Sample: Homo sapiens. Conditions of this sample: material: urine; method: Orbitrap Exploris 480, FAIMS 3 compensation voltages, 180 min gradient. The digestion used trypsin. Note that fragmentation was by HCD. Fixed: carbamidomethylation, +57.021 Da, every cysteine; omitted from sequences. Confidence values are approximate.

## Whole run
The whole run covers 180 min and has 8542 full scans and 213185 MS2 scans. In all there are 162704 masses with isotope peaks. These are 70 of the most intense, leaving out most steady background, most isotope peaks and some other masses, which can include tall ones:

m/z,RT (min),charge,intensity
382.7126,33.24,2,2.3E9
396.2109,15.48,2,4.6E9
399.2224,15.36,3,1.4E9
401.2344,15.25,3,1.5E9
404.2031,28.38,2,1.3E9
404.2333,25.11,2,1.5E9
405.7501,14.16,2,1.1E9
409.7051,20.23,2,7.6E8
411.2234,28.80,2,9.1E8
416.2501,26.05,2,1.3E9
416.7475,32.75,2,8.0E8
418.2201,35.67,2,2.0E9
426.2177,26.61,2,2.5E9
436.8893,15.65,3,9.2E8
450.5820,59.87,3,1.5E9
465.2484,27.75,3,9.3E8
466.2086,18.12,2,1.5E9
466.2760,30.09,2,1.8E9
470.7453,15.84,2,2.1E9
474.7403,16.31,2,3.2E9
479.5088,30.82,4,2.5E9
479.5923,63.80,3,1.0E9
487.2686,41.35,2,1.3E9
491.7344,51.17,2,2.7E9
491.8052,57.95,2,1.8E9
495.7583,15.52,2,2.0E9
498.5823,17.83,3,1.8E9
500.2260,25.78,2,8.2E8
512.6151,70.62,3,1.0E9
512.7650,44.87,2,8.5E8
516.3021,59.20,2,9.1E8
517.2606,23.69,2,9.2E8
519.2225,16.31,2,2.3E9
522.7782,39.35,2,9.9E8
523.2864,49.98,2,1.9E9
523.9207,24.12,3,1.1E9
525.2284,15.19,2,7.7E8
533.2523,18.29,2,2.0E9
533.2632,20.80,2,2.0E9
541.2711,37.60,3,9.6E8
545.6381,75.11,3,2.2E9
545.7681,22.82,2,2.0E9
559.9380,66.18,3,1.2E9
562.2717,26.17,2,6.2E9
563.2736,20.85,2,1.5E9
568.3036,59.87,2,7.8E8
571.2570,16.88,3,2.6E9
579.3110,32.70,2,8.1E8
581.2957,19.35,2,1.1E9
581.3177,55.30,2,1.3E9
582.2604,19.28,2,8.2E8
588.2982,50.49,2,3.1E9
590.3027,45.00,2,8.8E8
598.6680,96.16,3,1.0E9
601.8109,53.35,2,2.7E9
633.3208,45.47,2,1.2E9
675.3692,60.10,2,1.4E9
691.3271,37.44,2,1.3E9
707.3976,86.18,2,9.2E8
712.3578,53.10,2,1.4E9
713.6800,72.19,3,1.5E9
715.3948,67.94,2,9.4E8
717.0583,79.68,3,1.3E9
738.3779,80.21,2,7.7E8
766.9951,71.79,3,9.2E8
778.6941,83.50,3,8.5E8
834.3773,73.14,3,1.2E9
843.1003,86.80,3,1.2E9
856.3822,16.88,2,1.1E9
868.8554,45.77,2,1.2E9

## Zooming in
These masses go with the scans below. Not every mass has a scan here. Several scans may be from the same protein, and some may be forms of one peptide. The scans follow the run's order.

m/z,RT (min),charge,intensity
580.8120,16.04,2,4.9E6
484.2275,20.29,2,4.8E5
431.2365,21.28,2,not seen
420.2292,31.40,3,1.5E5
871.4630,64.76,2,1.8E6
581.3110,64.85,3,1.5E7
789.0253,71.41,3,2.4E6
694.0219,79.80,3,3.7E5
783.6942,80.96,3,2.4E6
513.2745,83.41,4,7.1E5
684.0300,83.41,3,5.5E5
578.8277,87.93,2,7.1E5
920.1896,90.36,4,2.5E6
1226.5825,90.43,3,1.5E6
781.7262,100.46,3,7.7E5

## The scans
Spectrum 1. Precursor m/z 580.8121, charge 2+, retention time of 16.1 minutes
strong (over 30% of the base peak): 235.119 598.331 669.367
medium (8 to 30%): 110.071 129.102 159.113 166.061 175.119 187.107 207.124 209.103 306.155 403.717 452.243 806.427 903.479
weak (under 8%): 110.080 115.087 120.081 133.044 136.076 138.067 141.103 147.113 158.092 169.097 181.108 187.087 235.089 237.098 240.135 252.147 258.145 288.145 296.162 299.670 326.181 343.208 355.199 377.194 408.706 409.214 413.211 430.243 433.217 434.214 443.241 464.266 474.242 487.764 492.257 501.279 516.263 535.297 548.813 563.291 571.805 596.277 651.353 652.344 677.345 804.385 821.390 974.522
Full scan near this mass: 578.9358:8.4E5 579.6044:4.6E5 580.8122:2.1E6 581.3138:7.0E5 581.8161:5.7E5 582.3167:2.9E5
Interpretation: SVAPHAPASPAR
Confidence: very high, 99%
Fragment ions:
m/z 175.119: y(1)
m/z 343.208: y(3)
m/z 430.243: y(4)
m/z 501.279: y(5)
m/z 598.331: y(6)
m/z 299.670: y(6)²⁺
m/z 669.367: y(7)
m/z 806.427: y(8)
m/z 403.717: y(8)²⁺
m/z 903.479: y(9)
m/z 452.243: y(9)²⁺
m/z 974.522: y(10)
m/z 487.764: y(10)²⁺
m/z 187.107: b(2)
m/z 258.145: b(3)
m/z 355.199: b(4)
m/z 492.257: b(5)
m/z 563.291: b(6)
m/z 158.092: y(1)-NH3
m/z 326.181: y(3)-NH3
m/z 413.211: y(4)-NH3
m/z 651.353: y(7)-H2O
m/z 652.344: y(7)-NH3
m/z 443.241: y(9)-H2O²⁺
m/z 169.097: b(2)-H2O
m/z 240.135: b(3)-H2O
m/z 474.242: b(5)-H2O
m/z 159.113: a(2)
m/z 535.297: a(6)
m/z 571.805: precursor-H2O²⁺
m/z 181.108: internal HA-CO
m/z 207.124: internal PH-CO
m/z 209.103: internal HA
m/z 235.119: internal PH
m/z 306.155: internal APH
m/z 377.194: internal APHA
m/z 110.071: Imm-H

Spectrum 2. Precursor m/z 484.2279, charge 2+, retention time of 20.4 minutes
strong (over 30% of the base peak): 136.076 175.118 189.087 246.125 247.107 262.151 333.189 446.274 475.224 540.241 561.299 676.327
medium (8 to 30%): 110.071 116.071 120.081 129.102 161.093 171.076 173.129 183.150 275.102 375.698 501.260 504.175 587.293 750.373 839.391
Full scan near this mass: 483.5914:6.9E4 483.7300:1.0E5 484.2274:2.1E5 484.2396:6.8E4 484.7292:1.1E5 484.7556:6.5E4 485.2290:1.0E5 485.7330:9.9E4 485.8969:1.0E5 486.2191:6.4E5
Interpretation: QYDDIASR
Confidence: very high, 99%
Fragment ions:
m/z 175.118: y(1)
m/z 262.151: y(2)
m/z 333.189: y(3)
m/z 446.274: y(4)
m/z 561.299: y(5)
m/z 676.327: y(6)
m/z 839.391: y(7)
m/z 275.102: b(2)-NH3
m/z 504.175: b(4)-H2O
m/z 475.224: precursor-H2O²⁺
m/z 136.076: Imm-Y

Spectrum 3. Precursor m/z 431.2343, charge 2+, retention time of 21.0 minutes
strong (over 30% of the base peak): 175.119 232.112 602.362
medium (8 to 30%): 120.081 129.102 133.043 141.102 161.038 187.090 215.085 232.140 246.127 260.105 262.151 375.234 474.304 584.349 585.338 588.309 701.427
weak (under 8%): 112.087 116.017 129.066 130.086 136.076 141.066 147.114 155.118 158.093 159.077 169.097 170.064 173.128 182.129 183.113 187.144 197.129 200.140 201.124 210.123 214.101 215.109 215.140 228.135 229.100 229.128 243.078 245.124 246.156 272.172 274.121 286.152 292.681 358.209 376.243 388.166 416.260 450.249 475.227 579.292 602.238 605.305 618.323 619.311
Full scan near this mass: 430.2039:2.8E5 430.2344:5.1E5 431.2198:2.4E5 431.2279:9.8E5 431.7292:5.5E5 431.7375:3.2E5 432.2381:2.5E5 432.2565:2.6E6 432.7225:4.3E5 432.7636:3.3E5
Interpretation: CVQVLSR
Confidence: very high, 99%
Fragment ions:
m/z 175.119: y(1)
m/z 262.151: y(2)
m/z 375.234: y(3)
m/z 474.304: y(4)
m/z 602.362: y(5)
m/z 701.427: y(6)
m/z 260.105: b(2)
m/z 388.166: b(3)
m/z 158.093: y(1)-NH3
m/z 245.124: y(2)-NH3
m/z 358.209: y(3)-NH3
m/z 584.349: y(5)-H2O
m/z 585.338: y(5)-NH3
m/z 292.681: y(5)-H2O²⁺
m/z 133.043: a(1)
m/z 232.112: a(2)
m/z 173.128: internal LS-CO
m/z 183.113: internal LS-H2O
m/z 200.140: internal VQ-CO
m/z 201.124: internal LS
m/z 228.135: internal VQ
m/z 112.087: Imm-R-NH3

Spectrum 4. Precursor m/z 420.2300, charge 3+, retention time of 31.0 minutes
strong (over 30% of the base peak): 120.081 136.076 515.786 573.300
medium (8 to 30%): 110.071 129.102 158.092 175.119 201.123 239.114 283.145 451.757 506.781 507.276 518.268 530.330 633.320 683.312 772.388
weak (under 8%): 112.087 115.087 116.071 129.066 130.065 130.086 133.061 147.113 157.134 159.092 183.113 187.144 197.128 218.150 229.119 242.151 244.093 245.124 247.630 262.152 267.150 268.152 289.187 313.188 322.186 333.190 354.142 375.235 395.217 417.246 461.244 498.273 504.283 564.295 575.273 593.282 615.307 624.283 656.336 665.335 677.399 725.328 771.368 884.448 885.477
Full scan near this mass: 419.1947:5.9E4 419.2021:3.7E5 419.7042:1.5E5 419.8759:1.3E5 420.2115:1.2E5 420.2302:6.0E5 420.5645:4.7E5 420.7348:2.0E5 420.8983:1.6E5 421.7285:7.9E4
Interpretation: LDQLREELSR
Confidence: very high, 99%
Fragment ions:
m/z 175.119: y(1)
m/z 262.152: y(2)
m/z 375.235: y(3)
m/z 504.283: y(4)
m/z 633.320: y(5)
m/z 395.217: y(6)²⁺
m/z 451.757: y(7)²⁺
m/z 515.786: y(8)²⁺
m/z 573.300: y(9)²⁺
m/z 229.119: b(2)
m/z 884.448: b(7)
m/z 158.092: y(1)-NH3
m/z 245.124: y(2)-NH3
m/z 615.307: y(5)-H2O
m/z 772.388: y(6)-NH3
m/z 885.477: y(7)-NH3
m/z 506.781: y(8)-H2O²⁺
m/z 507.276: y(8)-NH3²⁺
m/z 564.295: y(9)-H2O²⁺
m/z 201.123: a(2)
m/z 242.151: internal QL
m/z 244.093: internal DQ
m/z 112.087: Imm-R-NH3

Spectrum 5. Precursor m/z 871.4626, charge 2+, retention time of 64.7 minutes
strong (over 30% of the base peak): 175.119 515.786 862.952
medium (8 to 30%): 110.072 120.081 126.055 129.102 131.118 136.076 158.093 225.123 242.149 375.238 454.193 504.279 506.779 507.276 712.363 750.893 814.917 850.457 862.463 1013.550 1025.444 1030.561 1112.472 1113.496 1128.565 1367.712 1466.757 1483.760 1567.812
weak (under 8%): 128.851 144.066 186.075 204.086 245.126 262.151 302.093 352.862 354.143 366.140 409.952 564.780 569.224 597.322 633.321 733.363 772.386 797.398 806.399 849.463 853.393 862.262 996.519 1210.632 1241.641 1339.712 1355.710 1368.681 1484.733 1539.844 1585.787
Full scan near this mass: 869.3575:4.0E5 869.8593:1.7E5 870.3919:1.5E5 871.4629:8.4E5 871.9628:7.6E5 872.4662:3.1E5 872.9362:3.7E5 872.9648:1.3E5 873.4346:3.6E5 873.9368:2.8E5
Compared with scan 4, the neutral mass is about 483.24 Da heavier. The peaks in common include scan 4's y(1), y(2), y(3), y(4), y(5) and y(8)²⁺. Moved by the same mass, divided by the ion's charge: scan 4's b(2) to 712.363 (b(6) here), y(9)²⁺ to 814.917 (y(13)²⁺ here).
Interpretation: IQQNLDQLREELSR
Confidence: very high, 99%
Fragment ions:
m/z 175.119: y(1)
m/z 262.151: y(2)
m/z 375.238: y(3)
m/z 504.279: y(4)
m/z 633.321: y(5)
m/z 1030.561: y(8)
m/z 515.786: y(8)²⁺
m/z 750.893: y(12)²⁺
m/z 814.917: y(13)²⁺
m/z 242.149: b(2)
m/z 712.363: b(6)
m/z 1567.812: b(13)
m/z 158.093: y(1)-NH3
m/z 245.126: y(2)-NH3
m/z 772.386: y(6)-NH3
m/z 1013.550: y(8)-NH3
m/z 506.779: y(8)-H2O²⁺
m/z 507.276: y(8)-NH3²⁺
m/z 1128.565: y(9)-NH3
m/z 564.780: y(9)-NH3²⁺
m/z 1241.641: y(10)-NH3
m/z 1483.760: y(12)-NH3
m/z 806.399: y(13)-NH3²⁺
m/z 225.123: b(2)-NH3
m/z 862.463: precursor-H2O²⁺
m/z 862.952: precursor-NH3²⁺

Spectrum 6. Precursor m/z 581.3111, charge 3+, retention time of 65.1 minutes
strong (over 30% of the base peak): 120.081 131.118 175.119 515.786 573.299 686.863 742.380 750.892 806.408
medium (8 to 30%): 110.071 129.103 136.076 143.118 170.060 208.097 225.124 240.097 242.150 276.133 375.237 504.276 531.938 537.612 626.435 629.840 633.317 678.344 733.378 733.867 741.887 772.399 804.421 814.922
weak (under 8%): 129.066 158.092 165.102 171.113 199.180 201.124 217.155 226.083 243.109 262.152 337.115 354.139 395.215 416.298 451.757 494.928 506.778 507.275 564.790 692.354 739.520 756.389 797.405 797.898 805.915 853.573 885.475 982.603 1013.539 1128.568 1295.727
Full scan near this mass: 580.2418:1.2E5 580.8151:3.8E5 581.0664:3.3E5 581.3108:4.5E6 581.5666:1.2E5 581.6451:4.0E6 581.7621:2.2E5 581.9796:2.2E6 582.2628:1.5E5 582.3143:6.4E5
Same neutral mass as scan 5, at another charge and at about the same time. The peaks in common include that scan's y(1), y(2), y(3), y(4), y(5), y(8)²⁺, y(12)²⁺ and y(13)²⁺.
Interpretation: IQQNLDQLREELSR
Confidence: very high, 99%
Fragment ions:
m/z 175.119: y(1)
m/z 262.152: y(2)
m/z 375.237: y(3)
m/z 504.276: y(4)
m/z 633.317: y(5)
m/z 395.215: y(6)²⁺
m/z 451.757: y(7)²⁺
m/z 515.786: y(8)²⁺
m/z 573.299: y(9)²⁺
m/z 629.840: y(10)²⁺
m/z 686.863: y(11)²⁺
m/z 750.892: y(12)²⁺
m/z 814.922: y(13)²⁺
m/z 242.150: b(2)
m/z 158.092: y(1)-NH3
m/z 772.399: y(6)-NH3
m/z 885.475: y(7)-NH3
m/z 1013.539: y(8)-NH3
m/z 506.778: y(8)-H2O²⁺
m/z 507.275: y(8)-NH3²⁺
m/z 1128.568: y(9)-NH3
m/z 564.790: y(9)-NH3²⁺
m/z 678.344: y(11)-NH3²⁺
m/z 741.887: y(12)-H2O²⁺
m/z 742.380: y(12)-NH3²⁺
m/z 805.915: y(13)-H2O²⁺
m/z 806.408: y(13)-NH3²⁺
m/z 225.124: b(2)-NH3
m/z 201.124: internal LS
m/z 243.109: internal QN
Probably co-isolated: AVFQANQENLPILKR (3+, m/z 581.00): b(2) 171.113, y(3) 416.298, y(5) 626.435, y(6) 739.520, y(8) 982.603

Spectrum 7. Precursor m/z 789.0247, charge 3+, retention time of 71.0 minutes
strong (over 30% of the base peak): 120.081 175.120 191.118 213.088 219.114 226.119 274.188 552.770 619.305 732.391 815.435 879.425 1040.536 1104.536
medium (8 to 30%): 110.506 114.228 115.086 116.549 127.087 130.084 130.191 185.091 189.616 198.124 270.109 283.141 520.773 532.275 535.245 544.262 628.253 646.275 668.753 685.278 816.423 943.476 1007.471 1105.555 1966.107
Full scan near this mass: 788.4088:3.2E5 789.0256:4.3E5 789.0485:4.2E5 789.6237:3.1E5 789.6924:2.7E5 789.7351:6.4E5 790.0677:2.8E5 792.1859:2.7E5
Interpretation: AFAGTGTEEGAGPDPQM[+15.9949]LSEEVR
Confidence: high, 90%
Fragment ions:
m/z 175.120: y(1)
m/z 274.188: y(2)
m/z 532.275: y(4)
m/z 619.305: y(5)
m/z 732.391: y(6)
m/z 879.425: y(7)
m/z 1007.471: y(8)
m/z 1104.536: y(9)
m/z 552.770: y(9)²⁺
m/z 219.114: b(2)
m/z 1040.536: y(9)-CH4SO
m/z 520.773: y(9)-CH4SO²⁺
m/z 544.262: y(9)-NH3²⁺
m/z 191.118: a(2)
m/z 185.091: internal PD-CO
m/z 198.124: internal PQ-CO
m/z 213.088: internal PD
m/z 226.119: internal PQ
m/z 270.109: internal GPD
m/z 283.141: internal GAGP
m/z 120.081: Imm-F

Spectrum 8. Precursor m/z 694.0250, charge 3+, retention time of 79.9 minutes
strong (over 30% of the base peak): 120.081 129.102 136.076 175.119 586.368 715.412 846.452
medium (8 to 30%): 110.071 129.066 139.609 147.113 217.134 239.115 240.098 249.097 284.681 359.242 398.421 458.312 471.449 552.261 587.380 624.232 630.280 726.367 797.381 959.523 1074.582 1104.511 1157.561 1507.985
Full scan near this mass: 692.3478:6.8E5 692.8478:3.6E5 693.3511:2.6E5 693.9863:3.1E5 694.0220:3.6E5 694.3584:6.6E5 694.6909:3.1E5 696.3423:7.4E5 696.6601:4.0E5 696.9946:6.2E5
Interpretation: QQLKPYTM[+15.9949]DLMEQVALR
Confidence: very high, 99%
Fragment ions:
m/z 175.119: y(1)
m/z 359.242: y(3)
m/z 458.312: y(4)
m/z 586.368: y(5)
m/z 715.412: y(6)
m/z 846.452: y(7)
m/z 959.523: y(8)
m/z 1074.582: y(9)
m/z 239.115: b(2)-H2O
m/z 240.098: b(2)-NH3
m/z 1104.511: b(9)-NH3
m/z 552.261: b(9)-H2O²⁺
m/z 624.232: internal PYTM[+15.9949]D
m/z 136.076: Imm-Y

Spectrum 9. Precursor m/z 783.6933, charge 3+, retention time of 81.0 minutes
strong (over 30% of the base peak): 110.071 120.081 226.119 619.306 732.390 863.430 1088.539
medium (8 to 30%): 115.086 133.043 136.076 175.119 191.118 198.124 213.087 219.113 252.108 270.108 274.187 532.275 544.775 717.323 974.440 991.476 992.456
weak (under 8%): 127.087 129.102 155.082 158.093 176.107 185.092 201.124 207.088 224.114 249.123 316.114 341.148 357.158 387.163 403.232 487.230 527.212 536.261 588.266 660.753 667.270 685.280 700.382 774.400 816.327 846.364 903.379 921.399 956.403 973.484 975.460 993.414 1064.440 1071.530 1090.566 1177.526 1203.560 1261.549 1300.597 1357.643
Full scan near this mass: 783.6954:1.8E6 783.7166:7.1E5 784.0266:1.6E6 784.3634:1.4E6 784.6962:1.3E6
Relative to scan 7, the neutral mass is about 15.99 Da lighter. Recurring here: scan 7's b(2), y(1), y(2), y(4), y(5) and y(6). Moved by the same mass, divided by the ion's charge: scan 7's y(7) to 863.430, y(8) to 991.476, y(9) to 1088.539, y(9)²⁺ to 544.775.
Interpretation: AFAGTGTEEGAGPDPQMLSEEVR
Confidence: very high, 99%
Fragment ions:
m/z 175.119: y(1)
m/z 274.187: y(2)
m/z 403.232: y(3)
m/z 532.275: y(4)
m/z 619.306: y(5)
m/z 732.390: y(6)
m/z 863.430: y(7)
m/z 991.476: y(8)
m/z 1088.539: y(9)
m/z 544.775: y(9)²⁺
m/z 1203.560: y(10)
m/z 1357.643: y(12)
m/z 219.113: b(2)
m/z 921.399: b(10)
m/z 1261.549: b(14)
m/z 158.093: y(1)-NH3
m/z 973.484: y(8)-H2O
m/z 1071.530: y(9)-NH3
m/z 536.261: y(9)-NH3²⁺
m/z 487.230: b(6)-H2O
m/z 717.323: b(8)-H2O
m/z 846.364: b(9)-H2O
m/z 903.379: b(10)-H2O
m/z 191.118: a(2)
m/z 127.087: internal GP-CO
m/z 155.082: internal GP
m/z 185.092: internal PD-CO
m/z 198.124: internal PQ-CO
m/z 201.124: internal LS
m/z 213.087: internal PD
m/z 226.119: internal PQ
m/z 270.108: internal GPD
m/z 316.114: internal EEG
m/z 341.148: internal DPQ
m/z 357.158: internal PQM
m/z 120.081: Imm-F

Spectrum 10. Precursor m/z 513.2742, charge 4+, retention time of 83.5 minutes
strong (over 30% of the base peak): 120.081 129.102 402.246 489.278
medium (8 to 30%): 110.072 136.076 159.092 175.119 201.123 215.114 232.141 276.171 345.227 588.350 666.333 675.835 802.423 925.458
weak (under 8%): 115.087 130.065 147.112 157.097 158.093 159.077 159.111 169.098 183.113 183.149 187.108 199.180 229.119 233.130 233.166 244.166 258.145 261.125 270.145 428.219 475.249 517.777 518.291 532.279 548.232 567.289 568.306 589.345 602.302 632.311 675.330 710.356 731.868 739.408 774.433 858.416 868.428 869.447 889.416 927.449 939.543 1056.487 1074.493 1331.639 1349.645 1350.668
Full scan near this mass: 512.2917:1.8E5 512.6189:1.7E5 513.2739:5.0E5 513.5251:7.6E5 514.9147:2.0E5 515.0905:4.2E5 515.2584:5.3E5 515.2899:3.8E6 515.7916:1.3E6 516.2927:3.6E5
Interpretation: FKELFHPYAESLVSGIGR
Confidence: very high, 98%
Fragment ions:
m/z 175.119: y(1)
m/z 232.141: y(2)
m/z 345.227: y(3)
m/z 402.246: y(4)
m/z 489.278: y(5)
m/z 588.350: y(6)
m/z 276.171: b(2)
m/z 518.291: b(4)
m/z 802.423: b(6)
m/z 567.289: b(9)²⁺
m/z 1349.645: b(11)
m/z 675.330: b(11)²⁺
m/z 731.868: b(12)²⁺
m/z 158.093: y(1)-NH3
m/z 215.114: y(2)-NH3
m/z 1331.639: b(11)-H2O
m/z 666.333: b(11)-H2O²⁺
m/z 774.433: a(6)
m/z 159.111: internal VS-CO
m/z 169.098: internal VS-H2O
m/z 183.113: internal SL-H2O
m/z 187.108: internal VS
m/z 201.123: internal SL
m/z 233.130: internal PY-CO
m/z 258.145: internal KE
m/z 261.125: internal PY
m/z 548.232: internal PYAES
m/z 110.072: Imm-H
m/z 120.081: Imm-F
m/z 136.076: Imm-Y
m/z 675.835: b(11)²⁺ M+1

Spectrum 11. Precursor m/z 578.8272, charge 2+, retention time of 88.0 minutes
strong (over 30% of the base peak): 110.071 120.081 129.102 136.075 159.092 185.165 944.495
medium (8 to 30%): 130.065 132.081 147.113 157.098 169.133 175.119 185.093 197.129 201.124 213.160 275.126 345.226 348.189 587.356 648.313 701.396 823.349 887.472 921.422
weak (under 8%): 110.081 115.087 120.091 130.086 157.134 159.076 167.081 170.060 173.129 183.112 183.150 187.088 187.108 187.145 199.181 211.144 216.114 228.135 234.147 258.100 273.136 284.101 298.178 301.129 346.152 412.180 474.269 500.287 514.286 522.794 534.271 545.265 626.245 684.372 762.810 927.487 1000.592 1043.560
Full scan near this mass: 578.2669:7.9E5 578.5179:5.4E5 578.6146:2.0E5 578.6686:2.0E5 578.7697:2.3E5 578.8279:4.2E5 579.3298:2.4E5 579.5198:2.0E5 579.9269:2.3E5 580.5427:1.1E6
Interpretation: LVGWNLEGLR
Confidence: very high, 99%
Fragment ions:
m/z 175.119: y(1)
m/z 345.226: y(3)
m/z 474.269: y(4)
m/z 587.356: y(5)
m/z 701.396: y(6)
m/z 887.472: y(7)
m/z 944.495: y(8)
m/z 1043.560: y(9)
m/z 213.160: b(2)
m/z 684.372: y(6)-NH3
m/z 185.165: a(2)
m/z 129.102: internal VG-CO
m/z 157.098: internal VG
m/z 228.135: internal NL
m/z 273.136: internal WN-CO
m/z 301.129: internal WN
m/z 159.092: Imm-W

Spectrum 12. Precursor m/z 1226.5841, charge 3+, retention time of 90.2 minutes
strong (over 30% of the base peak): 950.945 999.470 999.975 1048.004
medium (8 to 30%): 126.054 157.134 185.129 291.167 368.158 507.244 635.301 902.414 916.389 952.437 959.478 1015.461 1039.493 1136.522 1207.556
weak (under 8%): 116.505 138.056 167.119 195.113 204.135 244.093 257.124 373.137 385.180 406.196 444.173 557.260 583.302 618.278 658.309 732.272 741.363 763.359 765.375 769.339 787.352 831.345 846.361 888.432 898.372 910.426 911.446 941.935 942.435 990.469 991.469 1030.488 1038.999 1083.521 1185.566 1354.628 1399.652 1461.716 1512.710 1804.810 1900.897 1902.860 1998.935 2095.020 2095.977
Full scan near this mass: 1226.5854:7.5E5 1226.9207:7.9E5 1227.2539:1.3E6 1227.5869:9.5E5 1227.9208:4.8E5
Interpretation: AIDQETEEVQQQLAPPPPGHSAFAPEFQQTDSGK
Confidence: very high, 99%
Fragment ions:
m/z 204.135: y(2)
m/z 291.167: y(3)
m/z 406.196: y(4)
m/z 507.244: y(5)
m/z 635.301: y(6)
m/z 763.359: y(7)
m/z 910.426: y(8)
m/z 1136.522: y(10)
m/z 1207.556: y(11)
m/z 1354.628: y(12)
m/z 902.414: y(17)²⁺
m/z 1900.897: y(18)
m/z 950.945: y(18)²⁺
m/z 999.470: y(19)²⁺
m/z 2095.020: y(20)
m/z 1048.004: y(20)²⁺
m/z 185.129: b(2)
m/z 557.260: b(5)
m/z 658.309: b(6)
m/z 787.352: b(7)
m/z 916.389: b(8)
m/z 1015.461: b(9)
m/z 1399.652: b(12)
m/z 1512.710: b(13)
m/z 1083.521: b(20)²⁺
m/z 618.278: y(6)-NH3
m/z 941.935: y(18)-H2O²⁺
m/z 942.435: y(18)-NH3²⁺
m/z 990.469: y(19)-H2O²⁺
m/z 1038.999: y(20)-H2O²⁺
m/z 1039.493: y(20)-NH3²⁺
m/z 167.119: b(2)-H2O
m/z 769.339: b(7)-H2O
m/z 898.372: b(8)-H2O
m/z 157.134: a(2)
m/z 195.113: internal PP
m/z 244.093: internal DQ
m/z 257.124: internal QQ
m/z 373.137: internal DQE
m/z 583.302: internal PPPPGH
m/z 999.975: y(19)²⁺ M+1

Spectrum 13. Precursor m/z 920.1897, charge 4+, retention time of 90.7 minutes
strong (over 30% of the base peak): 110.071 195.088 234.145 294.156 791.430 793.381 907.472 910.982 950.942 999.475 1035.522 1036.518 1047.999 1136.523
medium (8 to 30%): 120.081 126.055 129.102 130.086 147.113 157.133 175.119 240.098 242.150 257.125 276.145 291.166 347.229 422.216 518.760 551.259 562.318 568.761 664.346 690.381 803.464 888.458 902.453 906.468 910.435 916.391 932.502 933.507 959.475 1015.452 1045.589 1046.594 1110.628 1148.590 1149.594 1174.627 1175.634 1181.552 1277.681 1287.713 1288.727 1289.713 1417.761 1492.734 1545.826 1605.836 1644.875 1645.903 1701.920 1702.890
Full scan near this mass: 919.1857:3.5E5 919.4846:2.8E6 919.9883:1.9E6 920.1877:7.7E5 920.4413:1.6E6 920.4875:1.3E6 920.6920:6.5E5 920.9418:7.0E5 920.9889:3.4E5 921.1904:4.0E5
The same neutral mass as scan 12, in a different charge state. The peaks in common include scan 12's b(8), b(9), y(3), y(8), y(10), y(18)²⁺, y(19)²⁺ and y(20)²⁺.
Interpretation: AIDQETEEVQQQLAPPPPGHSAFAPEFQQTDSGK
Confidence: high, 90%
Fragment ions:
m/z 147.113: y(1)
m/z 291.166: y(3)
m/z 910.435: y(8)
m/z 1136.523: y(10)
m/z 568.761: y(10)²⁺
m/z 950.942: y(18)²⁺
m/z 999.475: y(19)²⁺
m/z 1047.999: y(20)²⁺
m/z 916.391: b(8)
m/z 1015.452: b(9)
m/z 129.102: y(1)-H2O
m/z 130.086: y(1)-NH3
m/z 195.088: y(4)-NH3²⁺
m/z 157.133: a(2)
m/z 110.071: Imm-H
m/z 120.081: Imm-F

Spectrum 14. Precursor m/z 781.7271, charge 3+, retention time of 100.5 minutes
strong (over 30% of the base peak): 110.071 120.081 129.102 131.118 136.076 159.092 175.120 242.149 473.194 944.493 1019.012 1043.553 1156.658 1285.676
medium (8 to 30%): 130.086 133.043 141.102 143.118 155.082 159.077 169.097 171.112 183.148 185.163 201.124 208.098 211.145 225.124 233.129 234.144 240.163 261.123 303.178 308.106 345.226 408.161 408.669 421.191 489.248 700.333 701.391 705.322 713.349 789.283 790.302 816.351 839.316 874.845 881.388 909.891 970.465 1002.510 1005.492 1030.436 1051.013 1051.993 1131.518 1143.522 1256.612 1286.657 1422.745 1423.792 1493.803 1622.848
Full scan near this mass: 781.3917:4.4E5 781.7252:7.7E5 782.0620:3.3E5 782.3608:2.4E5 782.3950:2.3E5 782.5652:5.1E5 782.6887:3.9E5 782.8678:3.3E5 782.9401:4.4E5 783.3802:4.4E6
Interpretation: LQPYM[+15.9949]AEAHELVGWNLEGLR isolated at M+1
Confidence: high, 90%
Competing matches: LQP[+15.9949]YMAEAHELVGWNLEGLR isolated at M+1, very low, 5%
Fragment ions (first sequence):
m/z 175.120: y(1)
m/z 345.226: y(3)
m/z 701.391: y(6)
m/z 944.493: y(8)
m/z 1043.553: y(9)
m/z 1156.658: y(10)
m/z 1285.676: y(11)
m/z 1422.745: y(12)
m/z 1493.803: y(13)
m/z 1622.848: y(14)
m/z 1051.013: y(18)²⁺
m/z 242.149: b(2)
m/z 1019.012: y(18)-CH4SO²⁺
m/z 225.124: b(2)-NH3
m/z 408.161: internal PYM[+15.9949]
m/z 110.071: Imm-H
m/z 136.076: Imm-Y
m/z 159.092: Imm-W

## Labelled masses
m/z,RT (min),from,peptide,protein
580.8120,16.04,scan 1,SVAPHAPASPAR,APOA5
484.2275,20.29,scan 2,QYDDIASR,-
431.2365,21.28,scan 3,CVQVLSR,APOA5
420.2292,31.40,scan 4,LDQLREELSR,APOA5
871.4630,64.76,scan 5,IQQNLDQLREELSR,APOA5
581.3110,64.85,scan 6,IQQNLDQLREELSR,APOA5
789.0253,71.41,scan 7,AFAGTGTEEGAGPDPQM[+15.9949]LSEEVR,APOA5
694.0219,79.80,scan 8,QQLKPYTM[+15.9949]DLMEQVALR,APOA5
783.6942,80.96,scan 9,AFAGTGTEEGAGPDPQMLSEEVR,APOA5
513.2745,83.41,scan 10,FKELFHPYAESLVSGIGR,APOA5
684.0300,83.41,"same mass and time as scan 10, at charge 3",FKELFHPYAESLVSGIGR,APOA5
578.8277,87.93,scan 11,LVGWNLEGLR,APOA5
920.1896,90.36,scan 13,AIDQETEEVQQQLAPPPPGHSAFAPEFQQTDSGK,APOA5
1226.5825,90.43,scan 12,AIDQETEEVQQQLAPPPPGHSAFAPEFQQTDSGK,APOA5
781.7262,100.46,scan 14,LQPYM[+15.9949]AEAHELVGWNLEGLR isolated at M+1 (site uncertain),APOA5

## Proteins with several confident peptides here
- Scans 1, 3, 4, 5, 6, 7, 8, 9, 10, 11, 12, 13 and 14: 10 peptides of Apolipoprotein A-V (APOA5, Q6Q788). These scans cover residues 107-143, 187-204, 212-223, 227-233, 246-282 and 302-335 of its 366 residues.